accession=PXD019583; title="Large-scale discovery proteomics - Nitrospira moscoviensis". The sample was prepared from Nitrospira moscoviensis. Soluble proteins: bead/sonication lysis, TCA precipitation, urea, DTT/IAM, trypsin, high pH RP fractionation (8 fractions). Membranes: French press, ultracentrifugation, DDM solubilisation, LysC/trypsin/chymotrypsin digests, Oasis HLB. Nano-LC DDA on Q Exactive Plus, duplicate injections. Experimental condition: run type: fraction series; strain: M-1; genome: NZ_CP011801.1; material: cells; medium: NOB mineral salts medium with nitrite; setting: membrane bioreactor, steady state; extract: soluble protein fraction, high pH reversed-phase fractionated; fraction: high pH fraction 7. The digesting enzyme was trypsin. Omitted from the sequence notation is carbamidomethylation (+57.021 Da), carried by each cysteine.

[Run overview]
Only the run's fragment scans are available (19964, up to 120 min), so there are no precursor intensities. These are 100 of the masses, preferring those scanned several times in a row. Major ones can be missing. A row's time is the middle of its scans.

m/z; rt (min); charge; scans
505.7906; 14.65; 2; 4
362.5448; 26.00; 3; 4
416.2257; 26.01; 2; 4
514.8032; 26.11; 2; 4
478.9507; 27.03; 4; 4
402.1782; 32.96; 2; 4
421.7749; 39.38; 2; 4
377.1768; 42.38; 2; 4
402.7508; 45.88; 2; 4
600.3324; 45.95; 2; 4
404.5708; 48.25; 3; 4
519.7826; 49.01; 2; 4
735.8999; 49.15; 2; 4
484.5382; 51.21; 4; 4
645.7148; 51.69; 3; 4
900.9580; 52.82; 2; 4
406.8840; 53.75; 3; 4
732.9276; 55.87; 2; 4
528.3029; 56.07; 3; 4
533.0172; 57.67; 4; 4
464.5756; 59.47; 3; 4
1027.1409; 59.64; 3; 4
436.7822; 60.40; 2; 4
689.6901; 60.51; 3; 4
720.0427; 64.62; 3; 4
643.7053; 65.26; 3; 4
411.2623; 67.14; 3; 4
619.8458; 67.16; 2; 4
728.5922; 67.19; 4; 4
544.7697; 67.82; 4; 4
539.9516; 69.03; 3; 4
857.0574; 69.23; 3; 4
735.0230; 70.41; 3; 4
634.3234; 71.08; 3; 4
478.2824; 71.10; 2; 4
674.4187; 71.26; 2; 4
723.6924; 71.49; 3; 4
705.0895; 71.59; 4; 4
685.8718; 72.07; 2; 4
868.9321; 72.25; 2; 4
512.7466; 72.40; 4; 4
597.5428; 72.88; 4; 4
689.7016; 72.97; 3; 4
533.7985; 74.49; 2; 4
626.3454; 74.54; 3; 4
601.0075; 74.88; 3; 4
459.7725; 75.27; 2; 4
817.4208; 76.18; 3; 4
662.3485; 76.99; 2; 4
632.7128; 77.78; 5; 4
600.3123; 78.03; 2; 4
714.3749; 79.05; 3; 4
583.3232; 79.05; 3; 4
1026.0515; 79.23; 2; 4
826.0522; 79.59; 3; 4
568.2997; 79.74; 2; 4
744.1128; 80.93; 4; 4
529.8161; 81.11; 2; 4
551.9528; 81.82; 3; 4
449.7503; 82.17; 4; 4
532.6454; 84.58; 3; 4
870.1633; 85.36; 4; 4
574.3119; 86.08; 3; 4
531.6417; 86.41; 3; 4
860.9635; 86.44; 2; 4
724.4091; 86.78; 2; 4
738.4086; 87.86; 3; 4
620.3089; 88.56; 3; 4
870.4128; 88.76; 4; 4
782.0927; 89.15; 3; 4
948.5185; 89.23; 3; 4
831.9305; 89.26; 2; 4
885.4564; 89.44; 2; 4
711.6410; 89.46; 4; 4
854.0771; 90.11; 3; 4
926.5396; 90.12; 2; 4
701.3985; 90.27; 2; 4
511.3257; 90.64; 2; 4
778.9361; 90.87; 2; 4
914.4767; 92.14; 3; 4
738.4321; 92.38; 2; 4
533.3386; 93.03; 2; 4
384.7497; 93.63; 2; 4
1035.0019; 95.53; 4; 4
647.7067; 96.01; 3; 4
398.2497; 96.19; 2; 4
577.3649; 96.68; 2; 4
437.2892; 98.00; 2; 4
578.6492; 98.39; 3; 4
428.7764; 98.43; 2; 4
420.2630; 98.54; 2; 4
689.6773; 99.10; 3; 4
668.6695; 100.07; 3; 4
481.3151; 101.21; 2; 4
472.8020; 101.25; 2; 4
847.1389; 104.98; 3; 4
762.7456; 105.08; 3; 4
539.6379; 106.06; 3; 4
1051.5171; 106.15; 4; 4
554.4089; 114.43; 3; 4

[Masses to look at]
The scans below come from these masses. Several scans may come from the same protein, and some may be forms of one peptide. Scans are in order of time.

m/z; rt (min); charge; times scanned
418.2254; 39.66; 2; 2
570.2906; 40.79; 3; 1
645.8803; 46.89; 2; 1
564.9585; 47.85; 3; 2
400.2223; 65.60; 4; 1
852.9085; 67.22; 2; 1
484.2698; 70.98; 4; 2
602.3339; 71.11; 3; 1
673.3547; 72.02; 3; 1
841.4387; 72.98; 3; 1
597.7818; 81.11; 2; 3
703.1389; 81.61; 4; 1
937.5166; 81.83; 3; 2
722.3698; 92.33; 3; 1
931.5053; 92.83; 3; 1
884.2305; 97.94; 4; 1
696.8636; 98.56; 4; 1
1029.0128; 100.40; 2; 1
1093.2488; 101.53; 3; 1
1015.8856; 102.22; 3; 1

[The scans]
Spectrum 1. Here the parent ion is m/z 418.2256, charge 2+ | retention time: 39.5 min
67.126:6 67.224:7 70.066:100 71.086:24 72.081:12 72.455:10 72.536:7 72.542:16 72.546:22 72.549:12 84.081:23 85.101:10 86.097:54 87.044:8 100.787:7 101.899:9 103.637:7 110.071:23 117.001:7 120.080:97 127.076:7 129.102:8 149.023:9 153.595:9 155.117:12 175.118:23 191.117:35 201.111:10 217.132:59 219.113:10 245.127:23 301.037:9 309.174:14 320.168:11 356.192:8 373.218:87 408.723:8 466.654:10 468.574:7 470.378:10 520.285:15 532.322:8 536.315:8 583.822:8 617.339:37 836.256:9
Leading candidate: FAPFPTR [98%]
Protein: Transcription-repair-coupling factor (mfd, A0A0K2GJ73)
Identified fragments: 70.066 [immonium P] | 120.080 [immonium F] | 175.118 [y1+] | 191.117 [a2+] | 217.132 [int(PF-CO)] | 219.113 [b2+] | 245.127 [int(PF)] | 309.174 [y5++] | 356.192 [y3-NH3+] | 373.218 [y3+] | 520.285 [y4+] | 617.339 [y5+]

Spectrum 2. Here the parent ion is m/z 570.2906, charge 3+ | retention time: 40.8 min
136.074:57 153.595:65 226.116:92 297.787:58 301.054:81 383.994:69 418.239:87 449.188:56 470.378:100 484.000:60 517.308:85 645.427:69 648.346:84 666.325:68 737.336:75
Leading candidate: M[+15.9949]NPHQLPQVMVATAR [90%]
Protein: Transcriptional regulator, NifA subfamily, Fis Family (NITMOv2_4144, A0A0K2GHW8)
Identified fragments: 418.239 [y4+] | 517.308 [y5+] | 648.346 [y6+] | 737.336 [b6+]

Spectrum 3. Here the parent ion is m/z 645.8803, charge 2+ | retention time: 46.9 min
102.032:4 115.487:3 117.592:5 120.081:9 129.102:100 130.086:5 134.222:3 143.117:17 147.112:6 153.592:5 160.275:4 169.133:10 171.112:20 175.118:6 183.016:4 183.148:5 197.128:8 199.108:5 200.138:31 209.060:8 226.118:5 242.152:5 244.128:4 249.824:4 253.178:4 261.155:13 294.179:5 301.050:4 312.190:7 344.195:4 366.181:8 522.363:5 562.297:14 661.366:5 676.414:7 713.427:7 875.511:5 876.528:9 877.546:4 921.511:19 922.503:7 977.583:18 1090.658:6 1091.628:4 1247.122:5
Leading candidate: GIAKPVFFAVNK [99%]
Protein: GTPase Der (der, A0A0K2GJ36)
Identified fragments: 120.081 [immonium F] | 129.102 [y1-H2O+] | 130.086 [y1-NH3+] | 143.117 [a2+] | 147.112 [y1+] | 171.112 [b2+] | 242.152 [b3+] | 244.128 [y2-NH3+] | 261.155 [y2+] | 344.195 [int(PVF)] | 366.181 [int(FFA)] | 562.297 [int(PVFFA)] | 661.366 [int(PVFFAV)] | 713.427 [b7+] | 921.511 [y8+]

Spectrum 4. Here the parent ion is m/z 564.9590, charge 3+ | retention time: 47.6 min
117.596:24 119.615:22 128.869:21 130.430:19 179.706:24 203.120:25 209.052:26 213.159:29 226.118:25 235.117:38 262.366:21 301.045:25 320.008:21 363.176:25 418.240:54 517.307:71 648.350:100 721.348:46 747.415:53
Against scan 2, the neutral mass is about 15.99 Da lighter. The peaks in common include that scan's y4+, y5+ and y6+. Shifted by that mass: that scan's b6+ to 721.348.
Leading candidate: MNPHQLPQVMVATAR [90%]
Protein: Transcriptional regulator, NifA subfamily, Fis Family (NITMOv2_4144, A0A0K2GHW8)
Identified fragments: 226.118 [int(PQ)] | 235.117 [int(PH)] | 363.176 [int(PHQ)] | 418.240 [y4+] | 517.307 [y5+] | 648.350 [y6+] | 721.348 [b6+] | 747.415 [y7+]

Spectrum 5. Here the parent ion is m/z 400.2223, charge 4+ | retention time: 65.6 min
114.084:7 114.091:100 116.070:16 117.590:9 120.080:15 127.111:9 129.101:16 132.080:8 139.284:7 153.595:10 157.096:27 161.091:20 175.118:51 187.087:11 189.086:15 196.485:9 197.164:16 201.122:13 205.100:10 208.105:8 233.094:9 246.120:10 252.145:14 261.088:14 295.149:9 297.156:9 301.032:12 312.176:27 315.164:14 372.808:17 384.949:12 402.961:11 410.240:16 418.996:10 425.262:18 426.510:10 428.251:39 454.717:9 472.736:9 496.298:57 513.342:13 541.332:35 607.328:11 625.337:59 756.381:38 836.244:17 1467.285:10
Leading candidate: KADLLLSTMEALHR [99%]
Protein: TldD/PmbA family protein (NITMOv2_4831, A0A0K2GK14)
Identified fragments: 161.091 [int(ST-CO)] | 175.118 [y1+] | 189.086 [int(ST)] | 201.122 [int(LS)] | 205.100 [int(TM-CO)] | 233.094 [int(TM)] | 261.088 [int(ME)] | 295.149 [y2-NH3+] | 297.156 [b3-H2O+] | 312.176 [y2+] | 315.164 [b3+] | 410.240 [b4-H2O+] | 425.262 [y3+] | 428.251 [b4+] | 472.736 [y8++] | 496.298 [y4+] | 541.332 [b5+] | 607.328 [y5-H2O+] | 625.337 [y5+] | 756.381 [y6+]

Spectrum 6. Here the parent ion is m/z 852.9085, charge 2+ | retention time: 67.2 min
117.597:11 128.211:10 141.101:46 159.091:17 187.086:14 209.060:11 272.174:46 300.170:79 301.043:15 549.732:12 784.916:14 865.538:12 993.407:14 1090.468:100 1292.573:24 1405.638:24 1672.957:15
Leading candidate: IWLTTPNAACEICR [90%]
Protein: Transcriptional regulator, NifA subfamily, Fis Family (NITMOv2_4144, A0A0K2GHW8)
Identified fragments: 159.091 [immonium W] | 272.174 [a2+] | 300.170 [b2+] | 993.407 [y8+] | 1090.468 [y9+] | 1292.573 [y11+] | 1405.638 [y12+]

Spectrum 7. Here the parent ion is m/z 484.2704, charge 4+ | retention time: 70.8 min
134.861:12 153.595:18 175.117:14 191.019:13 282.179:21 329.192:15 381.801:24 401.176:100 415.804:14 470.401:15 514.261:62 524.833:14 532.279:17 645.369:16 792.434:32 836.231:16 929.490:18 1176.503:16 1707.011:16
Leading candidate: REDIPPLALHFIAQSAR [90%]
Protein: Transcriptional regulator, NifA subfamily, Fis Family (NITMOv2_4144, A0A0K2GHW8)
Identified fragments: 175.117 [y1+] | 282.179 [int(PLA)] | 401.176 [b3+] | 514.261 [b4+] | 532.279 [y5+] | 645.369 [y6+] | 792.434 [y7+] | 929.490 [y8+]

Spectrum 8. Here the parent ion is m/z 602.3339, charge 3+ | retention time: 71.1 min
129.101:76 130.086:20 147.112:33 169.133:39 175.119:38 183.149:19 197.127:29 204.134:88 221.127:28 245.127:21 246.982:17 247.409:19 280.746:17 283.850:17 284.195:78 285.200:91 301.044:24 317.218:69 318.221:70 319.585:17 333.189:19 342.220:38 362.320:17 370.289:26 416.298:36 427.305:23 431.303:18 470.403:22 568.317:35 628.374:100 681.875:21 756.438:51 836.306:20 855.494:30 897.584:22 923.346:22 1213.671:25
Leading candidate: FPVTFSGTLVQPDKLR [90%]
Protein: PilZ domain-containing protein (NITMOv2_2316, A0A0K2GCP4)
Identified fragments: 175.119 [y1+] | 245.127 [b2+] | 416.298 [y3+] | 628.374 [y5+] | 756.438 [y6+] | 855.494 [y7+] | 1213.671 [y11+]

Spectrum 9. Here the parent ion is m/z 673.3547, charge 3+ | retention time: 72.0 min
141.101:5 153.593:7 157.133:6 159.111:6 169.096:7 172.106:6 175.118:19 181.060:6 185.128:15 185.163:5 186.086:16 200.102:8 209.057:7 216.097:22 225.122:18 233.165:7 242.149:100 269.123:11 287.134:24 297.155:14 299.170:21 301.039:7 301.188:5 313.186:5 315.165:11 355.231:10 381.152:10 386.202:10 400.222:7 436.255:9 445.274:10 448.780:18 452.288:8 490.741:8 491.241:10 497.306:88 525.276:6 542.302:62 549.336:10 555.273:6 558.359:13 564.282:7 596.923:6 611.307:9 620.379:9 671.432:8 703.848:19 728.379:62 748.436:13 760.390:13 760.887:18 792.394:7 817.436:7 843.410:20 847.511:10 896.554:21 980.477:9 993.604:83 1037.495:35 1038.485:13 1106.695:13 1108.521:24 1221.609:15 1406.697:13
Leading candidate: VSQALLGQLAGHDWPGNVR [99%]
Protein: Transcriptional regulator, NifA subfamily, Fis Family (NITMOv2_4144, A0A0K2GHW8)
Identified fragments: 159.111 [a2+] | 169.096 [b2-H2O+] | 175.118 [y1+] | 242.149 [int(LAG)] | 269.123 [int(PGN)] | 287.134 [int(SQA)] | 297.155 [b3-H2O+] | 299.170 [int(LGQ)] | 313.186 [int(QAL)] | 315.165 [b3+] | 355.231 [int(ALLG)] | 381.152 [int(AGHD)] | 386.202 [b4+] | 490.741 [y8++] | 525.276 [y5-NH3+] | 542.302 [y5+] | 611.307 [y11++] | 703.848 [y13++] | 728.379 [y6+] | 760.390 [y14++] | 760.887 [y14++ M+1] | 843.410 [y7+] | 980.477 [y8+] | 1037.495 [y9+] | 1108.521 [y10+] | 1221.609 [y11+] | 1406.697 [y13+]

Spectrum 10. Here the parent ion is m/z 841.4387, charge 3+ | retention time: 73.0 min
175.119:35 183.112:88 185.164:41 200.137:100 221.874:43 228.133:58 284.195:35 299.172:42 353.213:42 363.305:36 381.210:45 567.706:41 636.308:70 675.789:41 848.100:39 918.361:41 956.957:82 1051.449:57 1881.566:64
Leading candidate: QVAVLVPTTLLAHQHYDNFAER [90%]
Protein: Transcription-repair-coupling factor (mfd, A0A0K2GJ73)
Identified fragments: 175.119 [y1+] | 200.137 [a2+] | 228.133 [b2+] | 284.195 [int(AVL)] | 299.172 [b3+] | 381.210 [b4-NH3+] | 636.308 [y5+] | 956.957 [y16++] | 1051.449 [y8+]

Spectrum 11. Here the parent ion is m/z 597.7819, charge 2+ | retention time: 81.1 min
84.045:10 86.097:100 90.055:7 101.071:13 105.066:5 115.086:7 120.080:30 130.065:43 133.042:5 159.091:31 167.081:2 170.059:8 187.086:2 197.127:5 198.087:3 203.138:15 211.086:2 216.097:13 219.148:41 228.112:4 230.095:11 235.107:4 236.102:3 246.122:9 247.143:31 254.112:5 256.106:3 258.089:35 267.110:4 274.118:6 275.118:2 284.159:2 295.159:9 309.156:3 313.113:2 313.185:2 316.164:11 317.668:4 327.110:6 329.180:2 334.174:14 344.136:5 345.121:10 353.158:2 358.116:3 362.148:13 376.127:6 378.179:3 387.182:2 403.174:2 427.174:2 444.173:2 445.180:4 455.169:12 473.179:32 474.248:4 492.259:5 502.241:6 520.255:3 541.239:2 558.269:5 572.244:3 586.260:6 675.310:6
Leading candidate: VFSWPCSQIA [99%]
Protein: Nitrogen regulatory protein P-II (NITMOv2_3722, A0A0K2GGY9)
Identified fragments: 84.045 [immonium Q-NH3] | 86.097 [immonium L/I] | 90.055 [y1+] | 101.071 [immonium Q] | 120.080 [immonium F] | 133.042 [immonium C(cam)] | 159.091 [immonium W] | 198.087 [int(SQ-H2O)] | 203.138 [y2+] | 216.097 [int(SQ)] | 219.148 [a2+] | 230.095 [int(PC-CO)] | 235.107 [int(FS)] | 246.122 [int(SW-CO)] | 247.143 [b2+] | 256.106 [int(SW-H2O)] | 258.089 [int(PC)] | 274.118 [int(SW)] | 313.185 [y3-H2O+] | 316.164 [b3-H2O+] | 327.110 [int(PCS-H2O)] | 329.180 [int(SQI)] | 334.174 [b3+] | 345.121 [int(PCS)] | 358.116 [int(CSQ-H2O)] | 376.127 [int(CSQ)] | 473.179 [int(PCSQ)] | 492.259 [a4+] | 502.241 [b4-H2O+] | 520.255 [b4+] | 586.260 [int(PCSQI)] | 675.310 [y6+]

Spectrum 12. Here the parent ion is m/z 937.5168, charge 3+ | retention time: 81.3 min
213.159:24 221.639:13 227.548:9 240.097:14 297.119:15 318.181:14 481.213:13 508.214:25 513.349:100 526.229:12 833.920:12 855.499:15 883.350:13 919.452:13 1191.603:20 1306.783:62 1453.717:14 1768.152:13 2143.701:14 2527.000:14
Leading candidate: QQGQTVMFVAIDGKPAGLLGVADPIKR as its M+1 isotope [60%]
Protein: P-type copper-exporting ATPase (actP, A0A0K2GE73), if the peptide is right
Identified fragments: 240.097 [b2-NH3+] | 297.119 [b3-NH3+] | 318.181 [int(FVA)] | 513.349 [y4+] | 526.229 [b5-NH3+] | 855.499 [y8+] | 1306.783 [y13+]

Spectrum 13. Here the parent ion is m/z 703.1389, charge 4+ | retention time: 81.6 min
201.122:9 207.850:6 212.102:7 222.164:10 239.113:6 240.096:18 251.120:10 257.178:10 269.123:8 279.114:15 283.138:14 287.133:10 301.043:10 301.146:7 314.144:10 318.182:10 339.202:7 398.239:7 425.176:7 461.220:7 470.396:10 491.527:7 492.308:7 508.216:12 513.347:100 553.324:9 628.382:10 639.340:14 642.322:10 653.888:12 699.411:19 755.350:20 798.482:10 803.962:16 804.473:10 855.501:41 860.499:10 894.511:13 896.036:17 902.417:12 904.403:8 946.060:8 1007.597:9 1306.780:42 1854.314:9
Leading candidate: QQGQTVMFVAIDGKPAGLLGVADPIKR [90%]
Protein: P-type copper-exporting ATPase (actP, A0A0K2GE73)
Identified fragments: 201.122 [int(TV)] | 239.113 [b2-H2O+] | 240.096 [b2-NH3+] | 251.120 [int(MF-CO)] | 257.178 [y4++] | 269.123 [int(GQT-H2O)] | 279.114 [int(MF)] | 287.133 [int(GQT)] | 314.144 [b3+] | 318.182 [int(FVA)] | 339.202 [int(PAGL)] | 425.176 [b4-NH3+] | 513.347 [y4+] | 628.382 [y5+] | 642.322 [b6+] | 653.888 [y13++] | 699.411 [y6+] | 755.350 [b7-H2O+] | 798.482 [y7+] | 803.962 [y16++] | 855.501 [y8+] | 860.499 [y17++] | 894.511 [y26+++] | 896.036 [y18++] | 902.417 [b8-H2O+] | 1306.780 [y13+]

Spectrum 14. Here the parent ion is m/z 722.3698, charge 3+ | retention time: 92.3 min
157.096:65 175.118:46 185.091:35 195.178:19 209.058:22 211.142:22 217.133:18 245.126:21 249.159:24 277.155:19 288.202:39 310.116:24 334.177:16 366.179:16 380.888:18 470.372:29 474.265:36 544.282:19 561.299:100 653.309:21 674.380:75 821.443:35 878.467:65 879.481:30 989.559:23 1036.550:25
Leading candidate: SPFYVLHGDLSAGFLSGELR [90%]
Protein: Transcription-repair-coupling factor (mfd, A0A0K2GJ73)
Identified fragments: 157.096 [a2+] | 175.118 [y1+] | 185.091 [b2+] | 217.133 [int(PF-CO)] | 245.126 [int(PF)] | 288.202 [y2+] | 474.265 [y4+] | 561.299 [y5+] | 674.380 [y6+] | 821.443 [y7+] | 878.467 [y8+] | 1036.550 [y10+]

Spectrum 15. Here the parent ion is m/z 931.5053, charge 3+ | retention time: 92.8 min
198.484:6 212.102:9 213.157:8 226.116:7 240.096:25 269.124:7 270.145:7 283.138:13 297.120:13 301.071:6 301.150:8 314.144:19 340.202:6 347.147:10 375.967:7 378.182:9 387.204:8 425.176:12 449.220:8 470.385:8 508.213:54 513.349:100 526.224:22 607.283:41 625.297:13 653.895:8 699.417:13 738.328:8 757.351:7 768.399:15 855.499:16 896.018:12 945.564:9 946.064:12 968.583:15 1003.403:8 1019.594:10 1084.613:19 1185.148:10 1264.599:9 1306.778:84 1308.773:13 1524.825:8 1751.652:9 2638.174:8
Relative to scan 13, this peptide measures about 17.03 Da lighter. The peaks in common include scan 13's y4+, y6+, y8+, y13+, y13++ and y18++. Shifted by that mass: scan 13's b3+ to 297.120, b6+ to 625.297.
Leading candidate: [-17.0265]-QQGQTVMFVAIDGKPAGLLGVADPIKR [90%]
Protein: P-type copper-exporting ATPase (actP, A0A0K2GE73)
Identified fragments: 212.102 [a2+] | 226.116 [int(PAG)] | 240.096 [b2+] | 269.124 [a3+] | 297.120 [b3+] | 301.150 [int(DGK)] | 314.144 [int(QGQ)] | 378.182 [int(VMF)] | 425.176 [b4+] | 449.220 [int(MFVA)] | 508.213 [b5-H2O+] | 513.349 [y4+] | 526.224 [b5+] | 607.283 [b6-H2O+] | 625.297 [b6+] | 653.895 [y13++] | 699.417 [y6+] | 738.328 [b7-H2O+] | 855.499 [y8+] | 896.018 [y18++] | 945.564 [y19++] | 946.064 [y19++ M+1] | 968.583 [y9+] | 1084.613 [y21++] | 1306.778 [y13+]

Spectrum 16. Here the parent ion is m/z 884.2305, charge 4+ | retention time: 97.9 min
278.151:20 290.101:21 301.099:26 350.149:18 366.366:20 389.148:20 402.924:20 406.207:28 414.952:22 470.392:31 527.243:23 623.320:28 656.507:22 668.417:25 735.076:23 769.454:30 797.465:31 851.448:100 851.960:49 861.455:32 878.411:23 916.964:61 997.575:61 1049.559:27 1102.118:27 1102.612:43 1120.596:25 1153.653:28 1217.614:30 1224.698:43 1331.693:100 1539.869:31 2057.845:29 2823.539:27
Leading candidate: VRELGITVGQYDPGPLNAITDVAGVTVGHTTLIR as its M+1 isotope [55%]; VRELGITVGQYDPGPLN[+0.9840]AITDVAGVTVGHTTLIR [5%]
The extra dalton could be deamidation or an isotope peak.
Protein: Peptidase S58 (dmpA, A0A0K2G6X3), if the peptide is right
Identified fragments for the leading candidate: 668.417 [b6+] | 769.454 [b7+] | 797.465 [y7+] | 997.575 [y9+] | 1153.653 [y11+] | 1224.698 [y12+] | 1331.693 [b12+] | 1539.869 [y15+]

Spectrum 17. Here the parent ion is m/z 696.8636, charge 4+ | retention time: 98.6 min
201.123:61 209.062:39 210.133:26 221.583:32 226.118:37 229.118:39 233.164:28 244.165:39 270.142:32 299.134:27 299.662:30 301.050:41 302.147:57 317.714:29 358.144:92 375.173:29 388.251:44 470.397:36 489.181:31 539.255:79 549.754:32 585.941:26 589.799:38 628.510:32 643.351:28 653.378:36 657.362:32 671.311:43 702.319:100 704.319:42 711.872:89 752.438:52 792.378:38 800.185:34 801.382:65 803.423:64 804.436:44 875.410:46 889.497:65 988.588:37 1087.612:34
Leading candidate: AATFLSSLEDLNVGDYVVHVQHGLAK as its M+1 isotope [60%]
Protein: Transcription-repair-coupling factor (mfd, A0A0K2GJ73), if the peptide is right
Identified fragments: 201.123 [y2-NH3+] | 226.118 [b3-H2O+] | 388.251 [y4+] | 653.378 [y6+] | 711.872 [y13++] | 752.438 [y7+] | 889.497 [y8+] | 988.588 [y9+]

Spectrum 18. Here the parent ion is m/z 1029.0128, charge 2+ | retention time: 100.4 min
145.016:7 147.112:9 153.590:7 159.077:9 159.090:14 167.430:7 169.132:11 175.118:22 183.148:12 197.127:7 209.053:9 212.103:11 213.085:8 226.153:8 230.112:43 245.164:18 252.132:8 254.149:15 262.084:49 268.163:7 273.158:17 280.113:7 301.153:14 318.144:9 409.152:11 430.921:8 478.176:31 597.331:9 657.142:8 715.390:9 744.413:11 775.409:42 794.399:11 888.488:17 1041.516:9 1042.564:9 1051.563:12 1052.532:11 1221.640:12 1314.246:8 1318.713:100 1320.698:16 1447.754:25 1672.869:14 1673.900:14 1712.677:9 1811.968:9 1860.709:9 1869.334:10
Leading candidate: TCFSIEPGIYLPGEFGIR as its M+1 isotope [99%]
Protein: Peptidase M24 (NITMOv2_0188, A0A0K2G6Q5)
Identified fragments: 175.118 [y1+] | 262.084 [b2+] | 268.163 [int(PGI)] | 409.152 [b3+] | 478.176 [b4-H2O+] | 775.409 [y7+] | 888.488 [y8+] | 1051.563 [y9+] | 1318.713 [y12+] | 1447.754 [y13+]

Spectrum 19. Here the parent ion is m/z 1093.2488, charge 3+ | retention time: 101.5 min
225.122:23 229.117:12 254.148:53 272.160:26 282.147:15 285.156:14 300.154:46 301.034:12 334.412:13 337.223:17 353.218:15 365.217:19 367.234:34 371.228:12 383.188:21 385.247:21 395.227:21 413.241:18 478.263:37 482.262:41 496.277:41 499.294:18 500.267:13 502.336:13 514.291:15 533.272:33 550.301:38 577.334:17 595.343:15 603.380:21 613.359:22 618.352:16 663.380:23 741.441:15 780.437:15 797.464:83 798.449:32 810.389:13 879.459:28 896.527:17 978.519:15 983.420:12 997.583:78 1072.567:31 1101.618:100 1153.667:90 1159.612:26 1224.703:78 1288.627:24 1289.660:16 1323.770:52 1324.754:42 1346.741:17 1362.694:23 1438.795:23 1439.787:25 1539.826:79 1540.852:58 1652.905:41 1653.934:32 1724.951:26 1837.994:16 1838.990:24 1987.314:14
Leading candidate: ELGITVGQYDPGPLNAITDVAGVTVGHTTLIR [99%]
Protein: Peptidase S58 (dmpA, A0A0K2G6X3)
Identified fragments: 225.122 [b2-H2O+] | 272.160 [a3+] | 282.147 [b3-H2O+] | 285.156 [int(VGQ)] | 300.154 [b3+] | 365.217 [int(PGPL)] | 371.228 [int(GITV)] | 395.227 [b4-H2O+] | 413.241 [b4+] | 496.277 [b5-H2O+] | 499.294 [y9++] | 502.336 [y4+] | 514.291 [b5+] | 550.301 [int(PGPLNA)] | 577.334 [y11++] | 595.343 [b6-H2O+] | 603.380 [y5+] | 613.359 [b6+] | 780.437 [b8-H2O+] | 797.464 [y7+] | 798.449 [b8+] | 896.527 [y8+] | 997.583 [y9+] | 1101.618 [y22++] | 1153.667 [y11+] | 1224.703 [y12+] | 1323.770 [y13+] | 1438.795 [y14+] | 1439.787 [y14+ M+1] | 1539.826 [y15+] | 1652.905 [y16+] | 1837.994 [y18+] | 1838.990 [y18+ M+1]

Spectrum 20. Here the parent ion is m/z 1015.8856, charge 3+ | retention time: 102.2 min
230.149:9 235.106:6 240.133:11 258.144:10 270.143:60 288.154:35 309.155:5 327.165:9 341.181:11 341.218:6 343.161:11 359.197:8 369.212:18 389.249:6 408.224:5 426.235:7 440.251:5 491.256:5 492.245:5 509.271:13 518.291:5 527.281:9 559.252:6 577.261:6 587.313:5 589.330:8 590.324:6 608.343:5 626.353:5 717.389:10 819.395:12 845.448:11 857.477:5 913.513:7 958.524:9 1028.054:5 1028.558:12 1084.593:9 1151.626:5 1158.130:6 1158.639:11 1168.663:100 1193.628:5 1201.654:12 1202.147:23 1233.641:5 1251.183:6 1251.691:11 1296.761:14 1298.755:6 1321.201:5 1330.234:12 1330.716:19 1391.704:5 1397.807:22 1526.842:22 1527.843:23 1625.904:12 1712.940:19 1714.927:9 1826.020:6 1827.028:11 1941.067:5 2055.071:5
Leading candidate: SVTVGTVSFLNDLSVETKPLLQQAETLR [99%]
Protein: P-type copper-exporting ATPase (actP, A0A0K2GE73)
Identified fragments: 230.149 [int(TK)] | 235.106 [int(SF)] | 240.133 [int(TVG-H2O)] | 258.144 [int(TVG)] | 270.143 [b3-H2O+] | 288.154 [b3+] | 343.161 [int(LND)] | 359.197 [y6++] | 369.212 [b4-H2O+] | 389.249 [y3+] | 426.235 [b5-H2O+] | 518.291 [y4+] | 527.281 [b6-H2O+] | 589.330 [y5+] | 626.353 [b7-H2O+] | 717.389 [y6+] | 845.448 [y7+] | 913.513 [y16++] | 958.524 [y8+] | 1028.054 [y18++] | 1084.593 [y19++] | 1151.626 [y10-NH3+] | 1158.130 [y20++] | 1158.639 [y20++ M+1] | 1168.663 [y10+] | 1201.654 [y21++] | 1202.147 [y21++ M+1] | 1251.183 [y22++] | 1251.691 [y22++ M+1] | 1296.761 [y11+] | 1321.201 [y24-H2O++] | 1330.234 [y24++] | 1397.807 [y12+] | 1526.842 [y13+] | 1527.843 [y13+ M+1] | 1625.904 [y14+] | 1712.940 [y15+] | 1826.020 [y16+] | 1827.028 [y16+ M+1] | 1941.067 [y17+] | 2055.071 [y18+]

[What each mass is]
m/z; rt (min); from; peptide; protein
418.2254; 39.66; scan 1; FAPFPTR; mfd
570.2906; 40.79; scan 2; M[+15.9949]NPHQLPQVMVATAR; Transcriptional regulator, NifA subfamily, Fis Family (A0A0K2GHW8)
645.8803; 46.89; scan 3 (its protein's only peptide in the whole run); GIAKPVFFAVNK; der (rests on one peptide)
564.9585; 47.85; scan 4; MNPHQLPQVMVATAR; Transcriptional regulator, NifA subfamily, Fis Family (A0A0K2GHW8)
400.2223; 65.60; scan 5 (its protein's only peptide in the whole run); KADLLLSTMEALHR; TldD/PmbA family protein (A0A0K2GK14) (rests on one peptide)
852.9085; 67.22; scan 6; IWLTTPNAACEICR; Transcriptional regulator, NifA subfamily, Fis Family (A0A0K2GHW8)
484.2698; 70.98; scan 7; REDIPPLALHFIAQSAR; Transcriptional regulator, NifA subfamily, Fis Family (A0A0K2GHW8)
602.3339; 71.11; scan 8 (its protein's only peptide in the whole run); FPVTFSGTLVQPDKLR; PilZ domain-containing protein (A0A0K2GCP4) (rests on one peptide)
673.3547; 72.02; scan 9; VSQALLGQLAGHDWPGNVR; Transcriptional regulator, NifA subfamily, Fis Family (A0A0K2GHW8)
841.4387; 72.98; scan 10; QVAVLVPTTLLAHQHYDNFAER; mfd
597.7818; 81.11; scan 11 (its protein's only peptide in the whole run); VFSWPCSQIA; Nitrogen regulatory protein P-II (A0A0K2GGY9) (rests on one peptide)
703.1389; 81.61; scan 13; QQGQTVMFVAIDGKPAGLLGVADPIKR; actP
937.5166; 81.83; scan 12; QQGQTVMFVAIDGKPAGLLGVADPIKR as its M+1 isotope (uncertain); actP, if the peptide is right
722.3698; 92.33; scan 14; SPFYVLHGDLSAGFLSGELR; mfd
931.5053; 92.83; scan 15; [-17.0265]-QQGQTVMFVAIDGKPAGLLGVADPIKR; actP
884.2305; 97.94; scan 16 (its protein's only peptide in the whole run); VRELGITVGQYDPGPLNAITDVAGVTVGHTTLIR as its M+1 isotope (uncertain); dmpA, if the peptide is right (rests on one peptide)
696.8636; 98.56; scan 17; AATFLSSLEDLNVGDYVVHVQHGLAK as its M+1 isotope (uncertain); mfd, if the peptide is right
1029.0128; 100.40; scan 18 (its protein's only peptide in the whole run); TCFSIEPGIYLPGEFGIR as its M+1 isotope; Peptidase M24 (A0A0K2G6Q5) (rests on one peptide)
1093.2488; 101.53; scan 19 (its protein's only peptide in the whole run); ELGITVGQYDPGPLNAITDVAGVTVGHTTLIR; dmpA (rests on one peptide)
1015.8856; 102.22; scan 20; SVTVGTVSFLNDLSVETKPLLQQAETLR; actP

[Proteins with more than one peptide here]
- Scans 1, 10 and 14: 3 peptides of Transcription-repair-coupling factor (mfd, A0A0K2GJ73). These scans cover residues 427-446 and 654-682 of its 1155 residues. Scan 17 may belong here too.
- Scans 2, 4, 6, 7 and 9: 4 peptides of Transcriptional regulator, NifA subfamily, Fis Family (NITMOv2_4144, A0A0K2GHW8). These scans cover residues 1-15, 41-54, 388-404 and 413-431 of its 531 residues.
- Scans 13, 15 and 20: 2 peptides of P-type copper-exporting ATPase (actP, A0A0K2GE73). These scans cover residues 664-718 of its 897 residues. Scan 12 may belong here too.